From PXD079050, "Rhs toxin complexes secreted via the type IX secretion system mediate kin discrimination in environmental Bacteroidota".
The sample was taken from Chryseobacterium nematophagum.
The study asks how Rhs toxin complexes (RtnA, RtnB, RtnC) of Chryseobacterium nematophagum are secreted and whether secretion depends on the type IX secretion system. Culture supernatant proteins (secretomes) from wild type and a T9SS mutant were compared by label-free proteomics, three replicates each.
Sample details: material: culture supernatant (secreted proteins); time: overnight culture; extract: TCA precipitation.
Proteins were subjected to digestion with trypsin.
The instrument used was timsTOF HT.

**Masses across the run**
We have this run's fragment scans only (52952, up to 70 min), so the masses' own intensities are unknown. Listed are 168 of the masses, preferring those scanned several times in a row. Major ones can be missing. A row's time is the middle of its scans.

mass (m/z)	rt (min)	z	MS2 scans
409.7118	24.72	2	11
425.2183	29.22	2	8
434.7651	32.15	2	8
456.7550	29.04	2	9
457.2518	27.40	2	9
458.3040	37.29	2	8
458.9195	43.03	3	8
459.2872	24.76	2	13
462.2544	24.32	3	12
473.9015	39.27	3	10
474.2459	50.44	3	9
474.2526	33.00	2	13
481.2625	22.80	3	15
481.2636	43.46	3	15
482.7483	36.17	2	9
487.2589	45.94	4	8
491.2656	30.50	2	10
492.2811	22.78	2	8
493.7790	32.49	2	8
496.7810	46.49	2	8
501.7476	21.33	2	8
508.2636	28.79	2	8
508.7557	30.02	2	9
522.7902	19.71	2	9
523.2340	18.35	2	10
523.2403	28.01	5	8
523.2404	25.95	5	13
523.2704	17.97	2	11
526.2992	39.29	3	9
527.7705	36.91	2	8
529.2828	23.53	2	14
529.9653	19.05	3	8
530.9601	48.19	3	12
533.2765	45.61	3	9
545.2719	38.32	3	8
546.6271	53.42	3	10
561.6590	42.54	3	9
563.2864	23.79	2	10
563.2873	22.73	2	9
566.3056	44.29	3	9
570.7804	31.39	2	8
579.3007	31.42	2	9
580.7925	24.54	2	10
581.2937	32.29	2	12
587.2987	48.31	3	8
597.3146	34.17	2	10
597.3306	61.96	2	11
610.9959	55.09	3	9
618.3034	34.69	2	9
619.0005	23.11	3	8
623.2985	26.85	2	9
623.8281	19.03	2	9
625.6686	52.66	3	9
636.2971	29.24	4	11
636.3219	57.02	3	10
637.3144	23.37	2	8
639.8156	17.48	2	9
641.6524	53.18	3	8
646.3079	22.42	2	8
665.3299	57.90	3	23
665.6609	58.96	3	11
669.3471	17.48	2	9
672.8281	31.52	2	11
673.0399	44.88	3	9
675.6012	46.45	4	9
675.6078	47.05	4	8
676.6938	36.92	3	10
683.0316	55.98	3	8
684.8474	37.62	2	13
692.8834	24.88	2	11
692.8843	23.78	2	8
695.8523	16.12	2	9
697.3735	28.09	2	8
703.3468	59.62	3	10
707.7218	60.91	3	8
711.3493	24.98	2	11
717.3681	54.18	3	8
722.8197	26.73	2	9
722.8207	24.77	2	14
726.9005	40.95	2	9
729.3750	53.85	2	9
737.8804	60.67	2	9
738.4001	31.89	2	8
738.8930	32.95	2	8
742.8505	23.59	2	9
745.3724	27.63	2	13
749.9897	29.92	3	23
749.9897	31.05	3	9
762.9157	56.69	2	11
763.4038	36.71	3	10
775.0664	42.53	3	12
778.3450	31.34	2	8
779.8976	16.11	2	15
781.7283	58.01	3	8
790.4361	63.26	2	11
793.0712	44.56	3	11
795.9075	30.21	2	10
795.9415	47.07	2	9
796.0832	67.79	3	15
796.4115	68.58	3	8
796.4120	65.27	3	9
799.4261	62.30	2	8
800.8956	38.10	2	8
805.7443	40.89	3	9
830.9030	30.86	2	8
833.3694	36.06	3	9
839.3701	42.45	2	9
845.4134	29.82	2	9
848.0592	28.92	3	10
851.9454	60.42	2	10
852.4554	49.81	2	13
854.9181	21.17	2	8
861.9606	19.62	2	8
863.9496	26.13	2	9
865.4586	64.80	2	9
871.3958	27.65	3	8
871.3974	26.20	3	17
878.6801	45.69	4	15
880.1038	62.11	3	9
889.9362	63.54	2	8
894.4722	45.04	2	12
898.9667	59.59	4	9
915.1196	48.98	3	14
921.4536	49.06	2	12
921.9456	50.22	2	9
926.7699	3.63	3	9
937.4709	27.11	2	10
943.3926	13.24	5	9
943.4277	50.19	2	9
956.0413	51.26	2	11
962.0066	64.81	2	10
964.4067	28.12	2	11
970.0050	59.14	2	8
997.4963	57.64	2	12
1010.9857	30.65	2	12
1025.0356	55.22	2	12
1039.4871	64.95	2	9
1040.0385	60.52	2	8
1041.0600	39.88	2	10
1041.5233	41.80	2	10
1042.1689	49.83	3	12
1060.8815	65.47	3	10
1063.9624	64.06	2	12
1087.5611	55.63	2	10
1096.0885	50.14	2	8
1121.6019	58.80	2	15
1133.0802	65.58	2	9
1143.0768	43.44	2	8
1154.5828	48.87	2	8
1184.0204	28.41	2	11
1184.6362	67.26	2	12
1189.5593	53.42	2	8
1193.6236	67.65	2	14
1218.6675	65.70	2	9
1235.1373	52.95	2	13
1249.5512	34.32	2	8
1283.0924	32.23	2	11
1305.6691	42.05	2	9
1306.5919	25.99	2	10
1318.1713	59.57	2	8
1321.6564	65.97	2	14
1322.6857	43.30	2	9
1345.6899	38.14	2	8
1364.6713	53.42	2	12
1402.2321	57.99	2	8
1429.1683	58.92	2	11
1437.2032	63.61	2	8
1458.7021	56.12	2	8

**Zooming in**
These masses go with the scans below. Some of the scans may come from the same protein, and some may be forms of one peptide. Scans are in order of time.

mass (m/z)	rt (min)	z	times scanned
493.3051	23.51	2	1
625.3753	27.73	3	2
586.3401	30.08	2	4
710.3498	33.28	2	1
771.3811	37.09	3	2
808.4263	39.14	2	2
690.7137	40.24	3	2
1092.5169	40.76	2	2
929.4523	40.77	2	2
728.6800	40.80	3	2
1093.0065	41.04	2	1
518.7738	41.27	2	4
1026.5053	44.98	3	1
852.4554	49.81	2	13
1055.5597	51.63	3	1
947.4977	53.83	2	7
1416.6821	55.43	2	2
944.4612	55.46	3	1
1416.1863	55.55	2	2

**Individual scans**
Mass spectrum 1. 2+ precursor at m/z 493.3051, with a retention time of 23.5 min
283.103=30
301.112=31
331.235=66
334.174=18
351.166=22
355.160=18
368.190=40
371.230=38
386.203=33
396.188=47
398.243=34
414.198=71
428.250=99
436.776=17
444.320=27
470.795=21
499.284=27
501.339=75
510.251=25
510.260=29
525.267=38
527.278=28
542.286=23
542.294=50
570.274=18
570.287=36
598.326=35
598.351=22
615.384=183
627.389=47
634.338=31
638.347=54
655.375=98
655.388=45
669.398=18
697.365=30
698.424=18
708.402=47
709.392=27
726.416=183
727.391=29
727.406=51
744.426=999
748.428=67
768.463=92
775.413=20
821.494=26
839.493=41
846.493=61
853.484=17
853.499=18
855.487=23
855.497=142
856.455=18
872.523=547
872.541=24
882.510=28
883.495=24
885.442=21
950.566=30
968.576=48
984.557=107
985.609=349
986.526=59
First choice: LKENGLLAK [99%]
From: ornithine aminotransferase (rocD, A0A3M7L6D7)
Ions assigned:
  331.24 y3 +LAK
  444.32 y4 +L
  501.34 y5 +G
  615.38 y6 +N
  744.43 y7 +E
  872.52 y8 +K
  371.23 b3 +LKE
  542.29 b5 +NG
  655.38 b6 +L
  768.46 b7 +L
  839.49 b8 +A
  598.35 y6-NH3
  726.42 y7-H2O
  855.50 y8-NH3
  428.25 y8-NH3 2+
  525.27 b5-NH3
  638.35 b6-NH3
  821.49 b8-H2O
  985.61 precursor
  398.24 int. NGLL
  414.20 int. ENGL

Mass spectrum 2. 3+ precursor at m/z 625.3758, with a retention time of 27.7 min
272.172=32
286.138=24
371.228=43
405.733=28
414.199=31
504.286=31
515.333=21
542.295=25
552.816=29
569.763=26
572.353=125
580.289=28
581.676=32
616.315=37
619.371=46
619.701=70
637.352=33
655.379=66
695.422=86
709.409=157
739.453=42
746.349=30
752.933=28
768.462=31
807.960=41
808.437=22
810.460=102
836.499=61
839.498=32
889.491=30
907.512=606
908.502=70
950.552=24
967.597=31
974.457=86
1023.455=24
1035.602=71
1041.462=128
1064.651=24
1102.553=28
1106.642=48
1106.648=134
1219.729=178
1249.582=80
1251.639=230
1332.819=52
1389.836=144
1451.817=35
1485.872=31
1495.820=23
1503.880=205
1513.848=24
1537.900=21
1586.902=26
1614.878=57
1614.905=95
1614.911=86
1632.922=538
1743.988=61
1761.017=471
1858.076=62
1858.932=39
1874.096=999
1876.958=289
Compared with scan 1, the neutral mass is about 888.51 Da heavier. Shared peaks include scan 1's b3, b5, b6, b7 and b8. Shifted by that mass: scan 1's y3 to 1219.73 (y11 here), y4 to 1332.82 (y12 here), y5 to 1389.84 (y13 here), y6 to 1503.88 (y14 here), y7 to 1632.92 (y15 here).
First choice: LKENGLLAKPTHGNIIR [99%]
From: ornithine aminotransferase (rocD, A0A3M7L6D7)
Ions assigned:
  515.33 y4
  572.35 y5 +G
  709.41 y6 +H
  810.46 y7 +T
  405.73 y7 2+
  907.51 y8 +P
  1035.60 y9 +K
  1106.64 y10 +A
  1219.73 y11 +L
  1332.82 y12 +L
  1389.84 y13 +G
  695.42 y13 2+
  1503.88 y14 +N
  1632.92 y15 +E
  1761.02 y16 +K
  371.23 b3 +LKE
  542.30 b5 +NG
  655.38 b6 +L
  768.46 b7 +L
  839.50 b8 +A
  967.60 b9 +K
  1064.65 b10 +P
  1586.90 b15
  1485.87 y14-H2O
  1614.91 y15-H2O
  807.96 y15-H2O 2+
  1743.99 y16-NH3
  619.37 precursor-H2O 3+
  619.70 precursor-NH3 3+
  1874.10 precursor
  414.20 int. ENGL
Another precursor seems to contribute: FKDLGEEHFK (2+), giving b4 504.29, y6 746.35, y8 974.46, y9 1102.55

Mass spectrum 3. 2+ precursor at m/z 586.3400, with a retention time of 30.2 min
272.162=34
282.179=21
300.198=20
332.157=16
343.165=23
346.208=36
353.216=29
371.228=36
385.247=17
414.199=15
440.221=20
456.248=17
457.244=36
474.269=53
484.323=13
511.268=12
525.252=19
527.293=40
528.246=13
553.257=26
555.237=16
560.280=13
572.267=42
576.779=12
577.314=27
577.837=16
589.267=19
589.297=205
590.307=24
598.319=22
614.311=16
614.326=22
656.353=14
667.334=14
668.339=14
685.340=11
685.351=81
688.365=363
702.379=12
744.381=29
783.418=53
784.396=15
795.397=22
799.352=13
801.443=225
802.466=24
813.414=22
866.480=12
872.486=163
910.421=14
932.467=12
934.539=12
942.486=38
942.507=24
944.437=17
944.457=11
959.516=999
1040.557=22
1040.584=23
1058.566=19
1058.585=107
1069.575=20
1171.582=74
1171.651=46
First choice: IVSALVDQAQK [99%]
From: ornithine aminotransferase (rocD, A0A3M7L6D7)
Ions assigned:
  346.21 y3 +AQK
  474.27 y4 +Q
  589.30 y5 +D
  688.37 y6 +V
  801.44 y7 +L
  872.49 y8 +A
  959.52 y9 +S
  1058.59 y10 +V
  300.20 b3 +IVS
  371.23 b4 +A
  457.24 y4-NH3
  572.27 y5-NH3
  942.49 y9-NH3
  1040.58 y10-H2O
  282.18 b3-H2O
  353.22 b4-H2O
  272.16 int. SAL
  343.17 int. VDQ
  414.20 int. VDQA
  456.25 int. LVDQ

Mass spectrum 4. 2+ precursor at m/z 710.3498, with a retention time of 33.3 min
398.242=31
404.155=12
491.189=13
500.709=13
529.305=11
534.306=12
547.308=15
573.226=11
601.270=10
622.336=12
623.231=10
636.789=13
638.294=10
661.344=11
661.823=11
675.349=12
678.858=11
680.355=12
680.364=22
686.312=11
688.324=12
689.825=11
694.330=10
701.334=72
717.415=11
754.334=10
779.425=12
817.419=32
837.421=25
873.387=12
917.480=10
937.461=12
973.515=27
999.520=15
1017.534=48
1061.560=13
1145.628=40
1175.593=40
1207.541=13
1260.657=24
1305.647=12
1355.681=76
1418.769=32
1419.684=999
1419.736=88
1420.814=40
First choice: PM[+15.9949]NSGAEAVETAVK [80%]
From: ornithine aminotransferase (rocD, A0A3M7L6D7), if the peptide is right
Ions assigned:
  547.31 y5
  717.42 y7 +AV
  917.48 y9 +AE
  1061.56 y11 +SG
  1175.59 y12 +N
  661.82 y13 2+ +M[+15.9949]
  873.39 b9
  529.31 y5-H2O
  701.33 precursor-H2O 2+
  1419.68 precursor

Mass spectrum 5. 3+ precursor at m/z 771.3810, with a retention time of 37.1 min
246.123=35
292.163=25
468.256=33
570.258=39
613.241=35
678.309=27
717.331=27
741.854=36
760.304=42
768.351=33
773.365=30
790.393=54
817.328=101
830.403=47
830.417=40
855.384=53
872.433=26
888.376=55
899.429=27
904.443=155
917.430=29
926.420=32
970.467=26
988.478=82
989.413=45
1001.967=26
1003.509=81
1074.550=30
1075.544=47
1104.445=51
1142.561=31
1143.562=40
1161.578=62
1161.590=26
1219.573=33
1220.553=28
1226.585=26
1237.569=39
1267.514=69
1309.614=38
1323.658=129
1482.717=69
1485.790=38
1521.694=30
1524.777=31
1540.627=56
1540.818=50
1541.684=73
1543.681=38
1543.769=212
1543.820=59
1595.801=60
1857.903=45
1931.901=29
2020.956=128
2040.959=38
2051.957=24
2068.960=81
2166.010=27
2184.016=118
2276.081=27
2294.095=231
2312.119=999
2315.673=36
First choice: KYYDFLSAYSAVNQGHSHPK [99%]
From: ornithine aminotransferase (rocD, A0A3M7L6D7)
Ions assigned:
  468.26 y4
  790.39 y7 +QGH
  904.44 y8 +N
  1003.51 y9 +V
  1074.55 y10 +A
  1161.58 y11 +S
  1482.72 y14 +SAY
  741.85 y14 2+
  1595.80 y15 +L
  1857.90 y17 +DF
  2020.96 y18 +Y
  2184.02 y19 +Y
  292.16 b2 +KY
  570.26 b4 +YD
  717.33 b5 +F
  830.40 b6 +L
  917.43 b7 +S
  988.48 b8 +A
  1309.61 b11 +YSA
  1931.90 b17
  2068.96 b18 +H
  2166.01 b19 +P
  773.37 y7-NH3
  1143.56 y11-H2O
  1001.97 y18-H2O 2+
  899.43 b7-H2O
  970.47 b8-H2O
  1220.55 b10-H2O
  2051.96 b18-NH3
  2040.96 a18
  2312.12 precursor

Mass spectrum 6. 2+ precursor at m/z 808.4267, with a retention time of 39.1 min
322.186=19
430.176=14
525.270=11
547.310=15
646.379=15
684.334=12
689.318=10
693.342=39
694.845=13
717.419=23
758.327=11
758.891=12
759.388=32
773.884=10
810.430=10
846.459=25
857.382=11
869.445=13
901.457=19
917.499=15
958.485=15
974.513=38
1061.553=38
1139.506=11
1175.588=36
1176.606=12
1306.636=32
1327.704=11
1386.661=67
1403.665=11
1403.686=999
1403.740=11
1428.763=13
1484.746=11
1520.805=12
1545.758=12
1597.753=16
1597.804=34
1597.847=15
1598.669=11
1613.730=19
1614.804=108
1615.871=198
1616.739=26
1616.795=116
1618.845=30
First choice: VLPMNSGAEAVETAVK [99%]
From: ornithine aminotransferase (rocD, A0A3M7L6D7)
Ions assigned:
  547.31 y5
  646.38 y6 +V
  717.42 y7 +A
  846.46 y8 +E
  917.50 y9 +A
  974.51 y10 +G
  1061.55 y11 +S
  1175.59 y12 +N
  1306.64 y13 +M
  1403.69 y14 +P
  758.89 y15 2+ +L
  1386.66 y14-NH3
  693.34 y14-H2O 2+
  430.18 int. PMNS

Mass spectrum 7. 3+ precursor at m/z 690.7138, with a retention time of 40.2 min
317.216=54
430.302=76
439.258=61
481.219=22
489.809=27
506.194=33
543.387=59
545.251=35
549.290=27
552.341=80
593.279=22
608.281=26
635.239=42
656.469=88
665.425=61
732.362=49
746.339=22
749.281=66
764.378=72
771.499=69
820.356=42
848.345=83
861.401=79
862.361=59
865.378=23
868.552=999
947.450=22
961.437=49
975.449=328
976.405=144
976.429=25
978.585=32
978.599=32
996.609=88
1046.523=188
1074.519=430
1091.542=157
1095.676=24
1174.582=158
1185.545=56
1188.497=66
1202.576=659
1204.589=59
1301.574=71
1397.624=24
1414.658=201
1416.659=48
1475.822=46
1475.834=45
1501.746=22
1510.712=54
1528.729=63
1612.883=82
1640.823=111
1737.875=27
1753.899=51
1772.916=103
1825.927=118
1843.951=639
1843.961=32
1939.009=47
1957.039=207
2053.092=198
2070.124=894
First choice: LIAC[+57.0215]HHENVQPDILILGK [99%]
From: ornithine aminotransferase (rocD, A0A3M7L6D7)
Ions assigned:
  317.22 y3 +LGK
  430.30 y4 +I
  543.39 y5 +L
  656.47 y6 +I
  771.50 y7 +D
  868.55 y8 +P
  996.61 y9 +Q
  1095.68 y10 +V
  1475.82 y13 +HEN
  1612.88 y14 +H
  1772.92 y15 +C[+57.0215]
  1843.95 y16 +A
  1957.04 y17 +I
  732.36 b6
  861.40 b7 +E
  975.45 b8 +N
  1074.52 b9 +V
  1202.58 b10 +Q
  1414.66 b12 +PD
  764.38 b13 2+ +I
  1640.82 b14 +L
  1753.90 b15 +I
  978.60 y9-H2O
  1825.93 y16-H2O
  1939.01 y17-H2O
  1185.55 b10-NH3
  593.28 b10-NH3 2+
  1397.62 b12-NH3
  1510.71 b13-NH3
  947.45 a8
  1046.52 a9
  1174.58 a10
  2070.12 precursor
  439.26 int. PDIL
  506.19 int. AC[+57.0215]HH
  552.34 int. PDILI
  665.43 int. PDILIL

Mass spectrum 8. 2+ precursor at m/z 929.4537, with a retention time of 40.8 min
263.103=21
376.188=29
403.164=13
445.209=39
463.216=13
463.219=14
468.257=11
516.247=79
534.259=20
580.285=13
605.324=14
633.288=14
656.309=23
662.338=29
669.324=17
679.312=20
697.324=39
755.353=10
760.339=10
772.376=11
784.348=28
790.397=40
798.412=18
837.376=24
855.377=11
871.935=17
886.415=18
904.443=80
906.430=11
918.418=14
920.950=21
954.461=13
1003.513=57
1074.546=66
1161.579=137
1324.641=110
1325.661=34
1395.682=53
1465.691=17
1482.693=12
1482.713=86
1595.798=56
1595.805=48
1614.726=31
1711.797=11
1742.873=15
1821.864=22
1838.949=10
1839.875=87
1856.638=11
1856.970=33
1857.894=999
Relative to scan 5, this peptide measures about 454.23 Da lighter. Shared peaks include scan 5's y4, y7, y8, y9, y10, y11, y14 and y15. Moved by the same mass: scan 5's b5 to 263.10 (b2 here), b8 to 534.26 (b5 here), b18 to 1614.73 (b15 here), b19 to 1711.80 (b16 here).
First choice: DFLSAYSAVNQGHSHPK [99%]
From: ornithine aminotransferase (rocD, A0A3M7L6D7)
Ions assigned:
  468.26 y4
  605.32 y5 +H
  662.34 y6 +G
  790.40 y7 +Q
  904.44 y8 +N
  1003.51 y9 +V
  1074.55 y10 +A
  1161.58 y11 +S
  1324.64 y12 +Y
  1395.68 y13 +A
  1482.71 y14 +S
  1595.80 y15 +L
  1742.87 y16 +F
  871.94 y16 2+
  263.10 b2 +DF
  376.19 b3 +L
  463.22 b4 +S
  534.26 b5 +A
  697.32 b6 +Y
  784.35 b7 +S
  954.46 b9 +AV
  1614.73 b15
  1711.80 b16 +P
  1465.69 y14-NH3
  445.21 b4-H2O
  516.25 b5-H2O
  679.31 b6-H2O
  837.38 b8-H2O
  669.32 a6
  1857.89 precursor

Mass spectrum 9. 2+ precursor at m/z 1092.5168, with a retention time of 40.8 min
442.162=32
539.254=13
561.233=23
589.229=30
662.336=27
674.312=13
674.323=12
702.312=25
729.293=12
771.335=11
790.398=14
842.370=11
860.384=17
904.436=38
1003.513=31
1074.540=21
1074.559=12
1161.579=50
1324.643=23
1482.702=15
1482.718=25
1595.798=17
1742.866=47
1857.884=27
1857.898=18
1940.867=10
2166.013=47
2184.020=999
Relative to scan 5, this peptide measures about 128.10 Da lighter. Recurring here: that scan's y7, y8, y9, y10, y11, y14, y15 and y17. Shifted by that mass: that scan's b4 to 442.16 (b3 here), b5 to 589.23 (b4 here), b6 to 702.31 (b5 here), b8 to 860.38 (b7 here), b18 to 1940.87 (b17 here).
First choice: YYDFLSAYSAVNQGHSHPK [99%]
From: ornithine aminotransferase (rocD, A0A3M7L6D7)
Ions assigned:
  662.34 y6
  790.40 y7 +Q
  904.44 y8 +N
  1003.51 y9 +V
  1074.54 y10 +A
  1161.58 y11 +S
  1324.64 y12 +Y
  1482.70 y14 +SA
  1595.80 y15 +L
  1742.87 y16 +F
  1857.88 y17 +D
  442.16 b3 +YYD
  589.23 b4 +F
  702.31 b5 +L
  860.38 b7 +SA
  1940.87 b17
  771.34 b6-H2O
  842.37 b7-H2O
  561.23 a4
  674.32 a5
  2184.02 precursor
  539.25 int. YDFL

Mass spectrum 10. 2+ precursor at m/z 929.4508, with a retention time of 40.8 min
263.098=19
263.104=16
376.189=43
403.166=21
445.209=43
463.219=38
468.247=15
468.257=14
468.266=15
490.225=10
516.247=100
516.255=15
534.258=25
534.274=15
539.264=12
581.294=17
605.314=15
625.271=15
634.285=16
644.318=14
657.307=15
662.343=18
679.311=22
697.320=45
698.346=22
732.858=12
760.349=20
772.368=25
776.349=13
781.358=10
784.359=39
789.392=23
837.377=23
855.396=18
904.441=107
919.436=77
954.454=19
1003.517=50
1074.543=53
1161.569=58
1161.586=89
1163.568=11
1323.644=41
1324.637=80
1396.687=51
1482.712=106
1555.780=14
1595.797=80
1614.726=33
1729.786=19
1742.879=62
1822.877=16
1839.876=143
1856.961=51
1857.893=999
Same precursor as scan 8 and at about the same time. Shared peaks include scan 8's y8, y9, y10, y11, y12, y14, y15 and y16.
First choice: DFLSAYSAVNQGHSHPK [99%]
From: ornithine aminotransferase (rocD, A0A3M7L6D7)
Ions assigned:
  468.26 y4
  605.31 y5 +H
  662.34 y6 +G
  904.44 y8 +NQ
  1003.52 y9 +V
  1074.54 y10 +A
  1161.57 y11 +S
  581.29 y11 2+
  1324.64 y12 +Y
  698.35 y13 2+ +A
  1482.71 y14 +S
  1595.80 y15 +L
  1742.88 y16 +F
  263.10 b2 +DF
  376.19 b3 +L
  463.22 b4 +S
  534.26 b5 +A
  697.32 b6 +Y
  784.36 b7 +S
  855.40 b8 +A
  954.45 b9 +V
  1614.73 b15
  644.32 y6-H2O
  732.86 y14-H2O 2+
  789.39 y15-H2O 2+
  445.21 b4-H2O
  516.25 b5-H2O
  679.31 b6-H2O
  837.38 b8-H2O
  1857.89 precursor

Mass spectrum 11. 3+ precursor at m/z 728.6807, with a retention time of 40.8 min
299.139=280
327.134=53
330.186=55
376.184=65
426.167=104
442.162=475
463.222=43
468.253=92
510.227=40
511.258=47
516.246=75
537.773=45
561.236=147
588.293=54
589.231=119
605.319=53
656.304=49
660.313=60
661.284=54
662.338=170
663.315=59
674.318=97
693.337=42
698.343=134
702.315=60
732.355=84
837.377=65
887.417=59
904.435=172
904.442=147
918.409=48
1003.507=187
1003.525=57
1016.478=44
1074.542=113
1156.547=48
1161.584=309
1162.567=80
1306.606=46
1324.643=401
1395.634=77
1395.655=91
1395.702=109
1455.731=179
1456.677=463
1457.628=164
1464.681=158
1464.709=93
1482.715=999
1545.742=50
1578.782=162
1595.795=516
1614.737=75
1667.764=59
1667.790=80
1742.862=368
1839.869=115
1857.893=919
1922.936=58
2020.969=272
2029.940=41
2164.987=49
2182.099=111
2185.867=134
Same neutral mass as scan 9, at another charge and at about the same time. Recurring here: that scan's y9, y10, y11, y12, y14, y15, y16 and y17.
First choice: YYDFLSAYSAVNQGHSHPK [99%]
From: ornithine aminotransferase (rocD, A0A3M7L6D7)
Ions assigned:
  468.25 y4
  605.32 y5 +H
  662.34 y6 +G
  904.44 y8 +NQ
  1003.51 y9 +V
  1074.54 y10 +A
  537.77 y10 2+
  1161.58 y11 +S
  1324.64 y12 +Y
  698.34 y13 2+ +A
  1482.72 y14 +S
  1595.80 y15 +L
  1742.86 y16 +F
  1857.89 y17 +D
  2020.97 y18 +Y
  327.13 b2 +YY
  442.16 b3 +D
  589.23 b4 +F
  702.32 b5 +L
  588.29 y5-NH3
  887.42 y8-NH3
  1464.71 y14-H2O
  1578.78 y15-NH3
  1839.87 y17-H2O
  299.14 a2
  561.24 a4
  674.32 a5
  376.18 int. DFL
  426.17 int. YDF
  463.22 int. DFLS

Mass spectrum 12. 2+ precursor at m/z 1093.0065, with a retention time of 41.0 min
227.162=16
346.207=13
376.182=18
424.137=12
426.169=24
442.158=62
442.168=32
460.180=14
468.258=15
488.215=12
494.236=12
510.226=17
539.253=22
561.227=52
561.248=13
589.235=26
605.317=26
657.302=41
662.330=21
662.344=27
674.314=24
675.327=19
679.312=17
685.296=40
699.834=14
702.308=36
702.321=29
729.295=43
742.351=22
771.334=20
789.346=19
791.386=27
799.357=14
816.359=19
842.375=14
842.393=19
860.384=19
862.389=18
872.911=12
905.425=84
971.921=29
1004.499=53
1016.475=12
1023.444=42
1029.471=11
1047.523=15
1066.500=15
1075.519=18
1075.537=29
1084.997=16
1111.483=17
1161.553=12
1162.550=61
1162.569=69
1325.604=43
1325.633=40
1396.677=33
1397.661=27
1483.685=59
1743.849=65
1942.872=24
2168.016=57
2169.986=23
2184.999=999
Against scan 11, this peptide measures about 0.98 Da heavier. Shared peaks include scan 11's b3, b4, b5, y4, y5 and y6. Shifted by that mass: scan 11's y8 to 905.43, y9 to 1004.50, y10 to 1075.54, y11 to 1162.57, y12 to 1325.63.
First choice: YYDFLSAYSAVNQ[+0.9840]GHSHPK [95%]
From: ornithine aminotransferase (rocD, A0A3M7L6D7)
Ions assigned:
  468.26 y4
  605.32 y5 +H
  662.34 y6 +G
  791.39 y7 +Q[+0.9840]
  905.43 y8 +N
  1004.50 y9 +V
  1075.54 y10 +A
  1162.57 y11 +S
  1325.63 y12 +Y
  1396.68 y13 +A
  1483.69 y14 +S
  742.35 y14 2+
  1743.85 y16 +FL
  442.16 b3 +YYD
  589.24 b4 +F
  702.31 b5 +L
  789.35 b6 +S
  860.38 b7 +A
  1023.44 b8 +Y
  494.24 y9-NH3 2+
  771.33 b6-H2O
  842.38 b7-H2O
  2185.00 precursor
  426.17 int. YDF
  539.25 int. YDFL

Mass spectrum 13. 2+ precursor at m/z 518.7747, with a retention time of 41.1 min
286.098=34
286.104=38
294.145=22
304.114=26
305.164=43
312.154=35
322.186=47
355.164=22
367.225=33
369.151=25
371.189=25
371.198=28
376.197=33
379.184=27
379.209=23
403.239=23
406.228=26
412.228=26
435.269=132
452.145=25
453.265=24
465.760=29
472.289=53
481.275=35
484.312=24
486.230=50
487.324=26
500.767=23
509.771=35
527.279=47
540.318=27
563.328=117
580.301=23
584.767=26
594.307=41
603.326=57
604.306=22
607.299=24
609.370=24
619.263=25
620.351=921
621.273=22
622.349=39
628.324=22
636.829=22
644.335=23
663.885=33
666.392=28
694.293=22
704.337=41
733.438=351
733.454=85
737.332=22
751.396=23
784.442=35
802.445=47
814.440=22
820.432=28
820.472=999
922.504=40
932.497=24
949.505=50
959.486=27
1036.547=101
First choice: SESLGQLFR [99%]
From: ornithine aminotransferase (rocD, A0A3M7L6D7)
Ions assigned:
  322.19 y2 +FR
  435.27 y3 +L
  563.33 y4 +Q
  620.35 y5 +G
  733.44 y6 +L
  367.23 y6 2+
  820.47 y7 +S
  949.51 y8 +E
  304.11 b3 +SES
  305.16 y2-NH3
  603.33 y5-NH3
  802.45 y7-H2O
  932.50 y8-NH3
  286.10 b3-H2O
  509.77 precursor-H2O 2+
  1036.55 precursor

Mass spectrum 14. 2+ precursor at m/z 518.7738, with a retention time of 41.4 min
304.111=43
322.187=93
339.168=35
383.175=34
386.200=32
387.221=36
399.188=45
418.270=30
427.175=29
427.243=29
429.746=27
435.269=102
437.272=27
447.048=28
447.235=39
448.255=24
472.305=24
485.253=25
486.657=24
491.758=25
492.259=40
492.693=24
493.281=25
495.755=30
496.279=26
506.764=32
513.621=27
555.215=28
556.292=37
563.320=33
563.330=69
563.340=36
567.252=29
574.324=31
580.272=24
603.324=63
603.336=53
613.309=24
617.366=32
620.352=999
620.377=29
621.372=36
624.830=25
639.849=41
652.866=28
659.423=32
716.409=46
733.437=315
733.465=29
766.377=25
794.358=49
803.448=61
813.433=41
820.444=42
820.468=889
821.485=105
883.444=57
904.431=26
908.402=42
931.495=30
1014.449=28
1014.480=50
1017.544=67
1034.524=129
The same precursor as scan 13 and at about the same time. Shared peaks include that scan's b3, y2, y3, y4, y5, y6 and y7.
First choice: SESLGQLFR [99%]
From: ornithine aminotransferase (rocD, A0A3M7L6D7)
Ions assigned:
  322.19 y2 +FR
  435.27 y3 +L
  563.33 y4 +Q
  620.35 y5 +G
  733.44 y6 +L
  820.47 y7 +S
  304.11 b3 +SES
  603.32 y5-NH3
  716.41 y6-NH3
  803.45 y7-NH3
  931.50 y8-H2O
  399.19 b4-H2O

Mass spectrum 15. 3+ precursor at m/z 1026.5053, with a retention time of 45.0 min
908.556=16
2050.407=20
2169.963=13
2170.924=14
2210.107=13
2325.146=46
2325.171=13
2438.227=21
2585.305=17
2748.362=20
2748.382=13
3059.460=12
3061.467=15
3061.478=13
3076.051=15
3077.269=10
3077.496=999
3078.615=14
First choice: NSQYFIDLEDQHGAHNYHPLPVVLDR [60%]
From: ornithine aminotransferase (rocD, A0A3M7L6D7), if the peptide is right
Ions assigned:
  908.56 y8
  2210.11 y19
  2325.15 y20 +D
  2438.23 y21 +I
  2585.31 y22 +F
  2748.36 y23 +Y
  2169.96 b18
  3077.50 precursor

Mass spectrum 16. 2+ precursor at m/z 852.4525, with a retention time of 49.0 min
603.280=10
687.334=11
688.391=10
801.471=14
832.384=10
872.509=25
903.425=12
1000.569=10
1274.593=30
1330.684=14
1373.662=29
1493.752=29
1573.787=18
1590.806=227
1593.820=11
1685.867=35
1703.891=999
First choice: IPYNDTQALEEVLAK [99%]
From: ornithine aminotransferase (rocD, A0A3M7L6D7)
Ions assigned:
  688.39 y6
  801.47 y7 +L
  872.51 y8 +A
  1000.57 y9 +Q
  1330.68 y12 +NDT
  1493.75 y13 +Y
  1590.81 y14 +P
  603.28 b5
  832.38 b7 +TQ
  903.43 b8 +A
  1274.59 b11 +LEE
  1373.66 b12 +V
  1573.79 y14-NH3
  1703.89 precursor

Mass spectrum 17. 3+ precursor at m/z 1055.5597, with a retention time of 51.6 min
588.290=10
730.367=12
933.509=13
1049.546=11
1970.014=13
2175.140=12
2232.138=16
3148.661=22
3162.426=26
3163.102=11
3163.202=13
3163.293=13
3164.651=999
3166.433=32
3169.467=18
First choice: EAHHIAAFLVEPIQGEAGVYVPDEGFLKK [60%]
From: ornithine aminotransferase (rocD, A0A3M7L6D7), if the peptide is right
Ions assigned:
  933.51 y8
  2175.14 y20
  588.29 b5
  730.37 b7 +AA
  1970.01 b19
  2232.14 b21 +YV
  1049.55 precursor-H2O 3+
  3164.65 precursor

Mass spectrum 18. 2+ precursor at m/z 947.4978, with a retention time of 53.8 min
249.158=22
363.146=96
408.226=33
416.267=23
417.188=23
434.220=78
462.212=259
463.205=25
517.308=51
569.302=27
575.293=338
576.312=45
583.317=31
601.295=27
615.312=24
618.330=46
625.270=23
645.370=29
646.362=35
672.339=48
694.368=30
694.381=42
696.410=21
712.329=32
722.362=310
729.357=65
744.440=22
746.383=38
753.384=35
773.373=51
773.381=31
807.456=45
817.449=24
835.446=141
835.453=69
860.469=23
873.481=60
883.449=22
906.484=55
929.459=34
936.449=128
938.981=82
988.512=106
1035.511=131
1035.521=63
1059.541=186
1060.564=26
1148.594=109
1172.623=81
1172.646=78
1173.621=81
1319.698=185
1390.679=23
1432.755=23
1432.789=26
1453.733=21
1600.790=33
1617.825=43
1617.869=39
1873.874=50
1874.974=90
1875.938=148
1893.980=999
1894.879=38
First choice: [-17.0265]-QHNVLFIADEVQTGIAR [99%]
From: ornithine aminotransferase (rocD, A0A3M7L6D7)
Ions assigned:
  416.27 y4
  517.31 y5 +T
  645.37 y6 +Q
  744.44 y7 +V
  873.48 y8 +E
  988.51 y9 +D
  1059.54 y10 +A
  1172.62 y11 +I
  1319.70 y12 +F
  1432.79 y13 +L
  363.15 b3 +[-17.0265]-QHN
  462.21 b4 +V
  575.29 b5 +L
  722.36 b6 +F
  835.45 b7 +I
  906.48 b8 +A
  817.45 b7-H2O
  694.37 a6
  807.46 a7
  938.98 precursor-NH3 2+
  1893.98 precursor
  1173.62 y11 13C
Another precursor seems to contribute: YILNNQIVYTGFSSFK (2+), giving y5 615.31, b5 618.33, y6 672.34, b6 746.38, y7 773.38, y8 936.45, y9 1035.52, y10 1148.59, y14 1617.83

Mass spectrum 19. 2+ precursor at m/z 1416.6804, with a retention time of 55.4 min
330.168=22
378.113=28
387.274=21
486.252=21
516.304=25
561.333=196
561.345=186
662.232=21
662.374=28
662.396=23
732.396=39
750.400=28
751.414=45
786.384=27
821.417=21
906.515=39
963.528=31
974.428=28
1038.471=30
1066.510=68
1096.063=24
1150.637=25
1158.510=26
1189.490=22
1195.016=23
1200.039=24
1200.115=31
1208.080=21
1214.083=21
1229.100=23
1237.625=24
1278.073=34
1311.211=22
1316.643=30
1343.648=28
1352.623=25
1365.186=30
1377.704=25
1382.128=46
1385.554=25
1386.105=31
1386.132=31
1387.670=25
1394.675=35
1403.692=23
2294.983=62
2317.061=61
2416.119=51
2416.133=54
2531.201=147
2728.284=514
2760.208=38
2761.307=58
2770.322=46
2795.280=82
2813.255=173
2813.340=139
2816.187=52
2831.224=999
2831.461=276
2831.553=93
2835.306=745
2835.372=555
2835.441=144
First choice: TTTIVSFSNDPDANQ[+0.9840]NYGPFTPGFIK [40%]; alternatively TTTIVSFSNDPDANQN[+0.9840]YGPFTPGFIK [25%]; alternatively TTTIVSFSNDPDAN[+0.9840]QNYGPFTPGFIK [20%]
Too few site-determining ions to place the modification firmly.
From: ornithine aminotransferase (rocD, A0A3M7L6D7)
Ions assigned (top candidate):
  561.35 y5
  662.40 y6 +T
  906.52 y8 +PF
  963.53 y9 +G
  2317.06 y21
  2416.12 y22 +V
  516.30 b5
  750.40 b7 +SF
  1066.51 b10 +SND
  1200.04 y22-NH3 2+
  732.40 b7-H2O

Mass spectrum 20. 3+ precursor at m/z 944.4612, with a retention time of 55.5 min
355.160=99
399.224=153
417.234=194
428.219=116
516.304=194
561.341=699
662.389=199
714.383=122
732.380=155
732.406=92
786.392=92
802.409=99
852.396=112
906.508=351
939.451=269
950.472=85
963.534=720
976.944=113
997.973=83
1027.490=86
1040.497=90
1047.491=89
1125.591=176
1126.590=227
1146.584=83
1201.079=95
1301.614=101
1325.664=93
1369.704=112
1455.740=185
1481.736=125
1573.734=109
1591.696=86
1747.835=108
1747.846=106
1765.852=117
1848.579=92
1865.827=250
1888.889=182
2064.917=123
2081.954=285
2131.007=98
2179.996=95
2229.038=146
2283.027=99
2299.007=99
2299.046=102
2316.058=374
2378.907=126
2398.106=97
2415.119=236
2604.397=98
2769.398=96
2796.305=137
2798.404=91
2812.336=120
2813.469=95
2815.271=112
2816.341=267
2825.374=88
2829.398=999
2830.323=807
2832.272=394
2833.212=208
First choice: TTTIVSFSNDPDANQNYGPFTPGFIK [90%]
From: ornithine aminotransferase (rocD, A0A3M7L6D7)
Ions assigned:
  561.34 y5
  662.39 y6 +T
  906.51 y8 +PF
  963.53 y9 +G
  1126.59 y10 +Y
  1765.85 y16
  997.97 y18 2+ +ND
  2081.95 y19 +S
  2229.04 y20 +F
  2316.06 y21 +S
  2415.12 y22 +V
  417.23 b4
  516.30 b5 +V
  1591.70 b15
  1747.85 y16-H2O
  2064.92 y19-NH3
  2299.05 y21-NH3
  2398.11 y22-NH3
  399.22 b4-H2O
  732.38 b7-H2O
  1573.73 b15-H2O

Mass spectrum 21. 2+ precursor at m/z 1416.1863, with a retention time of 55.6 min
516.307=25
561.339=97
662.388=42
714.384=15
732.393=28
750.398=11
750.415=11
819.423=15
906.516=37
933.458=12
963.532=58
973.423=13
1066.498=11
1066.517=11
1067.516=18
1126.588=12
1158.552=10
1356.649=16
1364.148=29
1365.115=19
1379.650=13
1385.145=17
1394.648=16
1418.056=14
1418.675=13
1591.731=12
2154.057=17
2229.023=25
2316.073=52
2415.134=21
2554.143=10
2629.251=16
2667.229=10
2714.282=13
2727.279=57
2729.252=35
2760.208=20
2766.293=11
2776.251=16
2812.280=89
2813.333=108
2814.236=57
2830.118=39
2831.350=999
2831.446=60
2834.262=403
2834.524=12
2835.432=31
Same neutral mass as scan 20, in a different charge state and at about the same time. Recurring here: scan 20's y5, y6, y8, y9, y10, y20, y21 and y22.
First choice: TTTIVSFSNDPDANQNYGPFTPGFIK [90%]
From: ornithine aminotransferase (rocD, A0A3M7L6D7)
Ions assigned:
  561.34 y5
  662.39 y6 +T
  906.52 y8 +PF
  963.53 y9 +G
  1126.59 y10 +Y
  2229.02 y20
  2316.07 y21 +S
  1158.55 y21 2+
  2415.13 y22 +V
  2629.25 y24 +TI
  516.31 b5
  750.40 b7 +SF
  1066.50 b10 +SND
  1591.73 b15
  1356.65 y25-H2O 2+
  732.39 b7-H2O
  819.42 b8-H2O
  933.46 b9-H2O
  2554.14 b24-H2O
  2667.23 b25-H2O
  2831.35 precursor

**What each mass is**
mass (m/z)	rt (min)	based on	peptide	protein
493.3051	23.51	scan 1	LKENGLLAK	rocD
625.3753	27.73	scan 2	LKENGLLAKPTHGNIIR	rocD
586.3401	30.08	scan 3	IVSALVDQAQK	rocD
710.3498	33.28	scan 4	PM[+15.9949]NSGAEAVETAVK (uncertain)	rocD, if the peptide is right
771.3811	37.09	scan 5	KYYDFLSAYSAVNQGHSHPK	rocD
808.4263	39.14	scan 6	VLPMNSGAEAVETAVK	rocD
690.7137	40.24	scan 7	LIAC[+57.0215]HHENVQPDILILGK	rocD
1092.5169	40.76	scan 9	YYDFLSAYSAVNQGHSHPK	rocD
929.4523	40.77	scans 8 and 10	DFLSAYSAVNQGHSHPK	rocD
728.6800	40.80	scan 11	YYDFLSAYSAVNQGHSHPK	rocD
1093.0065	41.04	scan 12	YYDFLSAYSAVNQ[+0.9840]GHSHPK	rocD
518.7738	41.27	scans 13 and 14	SESLGQLFR	rocD
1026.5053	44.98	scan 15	NSQYFIDLEDQHGAHNYHPLPVVLDR (uncertain)	rocD, if the peptide is right
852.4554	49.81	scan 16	IPYNDTQALEEVLAK	rocD
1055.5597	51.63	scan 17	EAHHIAAFLVEPIQGEAGVYVPDEGFLKK (uncertain)	rocD, if the peptide is right
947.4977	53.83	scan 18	[-17.0265]-QHNVLFIADEVQTGIAR	rocD
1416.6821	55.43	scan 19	TTTIVSFSNDPDANQ[+0.9840]NYGPFTPGFIK (site uncertain)	rocD
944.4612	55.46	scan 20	TTTIVSFSNDPDANQNYGPFTPGFIK	rocD
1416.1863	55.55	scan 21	TTTIVSFSNDPDANQNYGPFTPGFIK	rocD

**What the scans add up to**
- Scans 1, 2, 3, 5, 6, 7, 8, 9, 10, 11, 12, 13, 14, 16, 18, 19, 20 and 21: 12 peptides of ornithine aminotransferase (rocD, A0A3M7L6D7). These scans cover residues 47-77, 106-121, 151-191, 227-243, 247-264, 321-329 and 372-388 of its 415 residues. Scans 4, 15 and 17 may belong here too.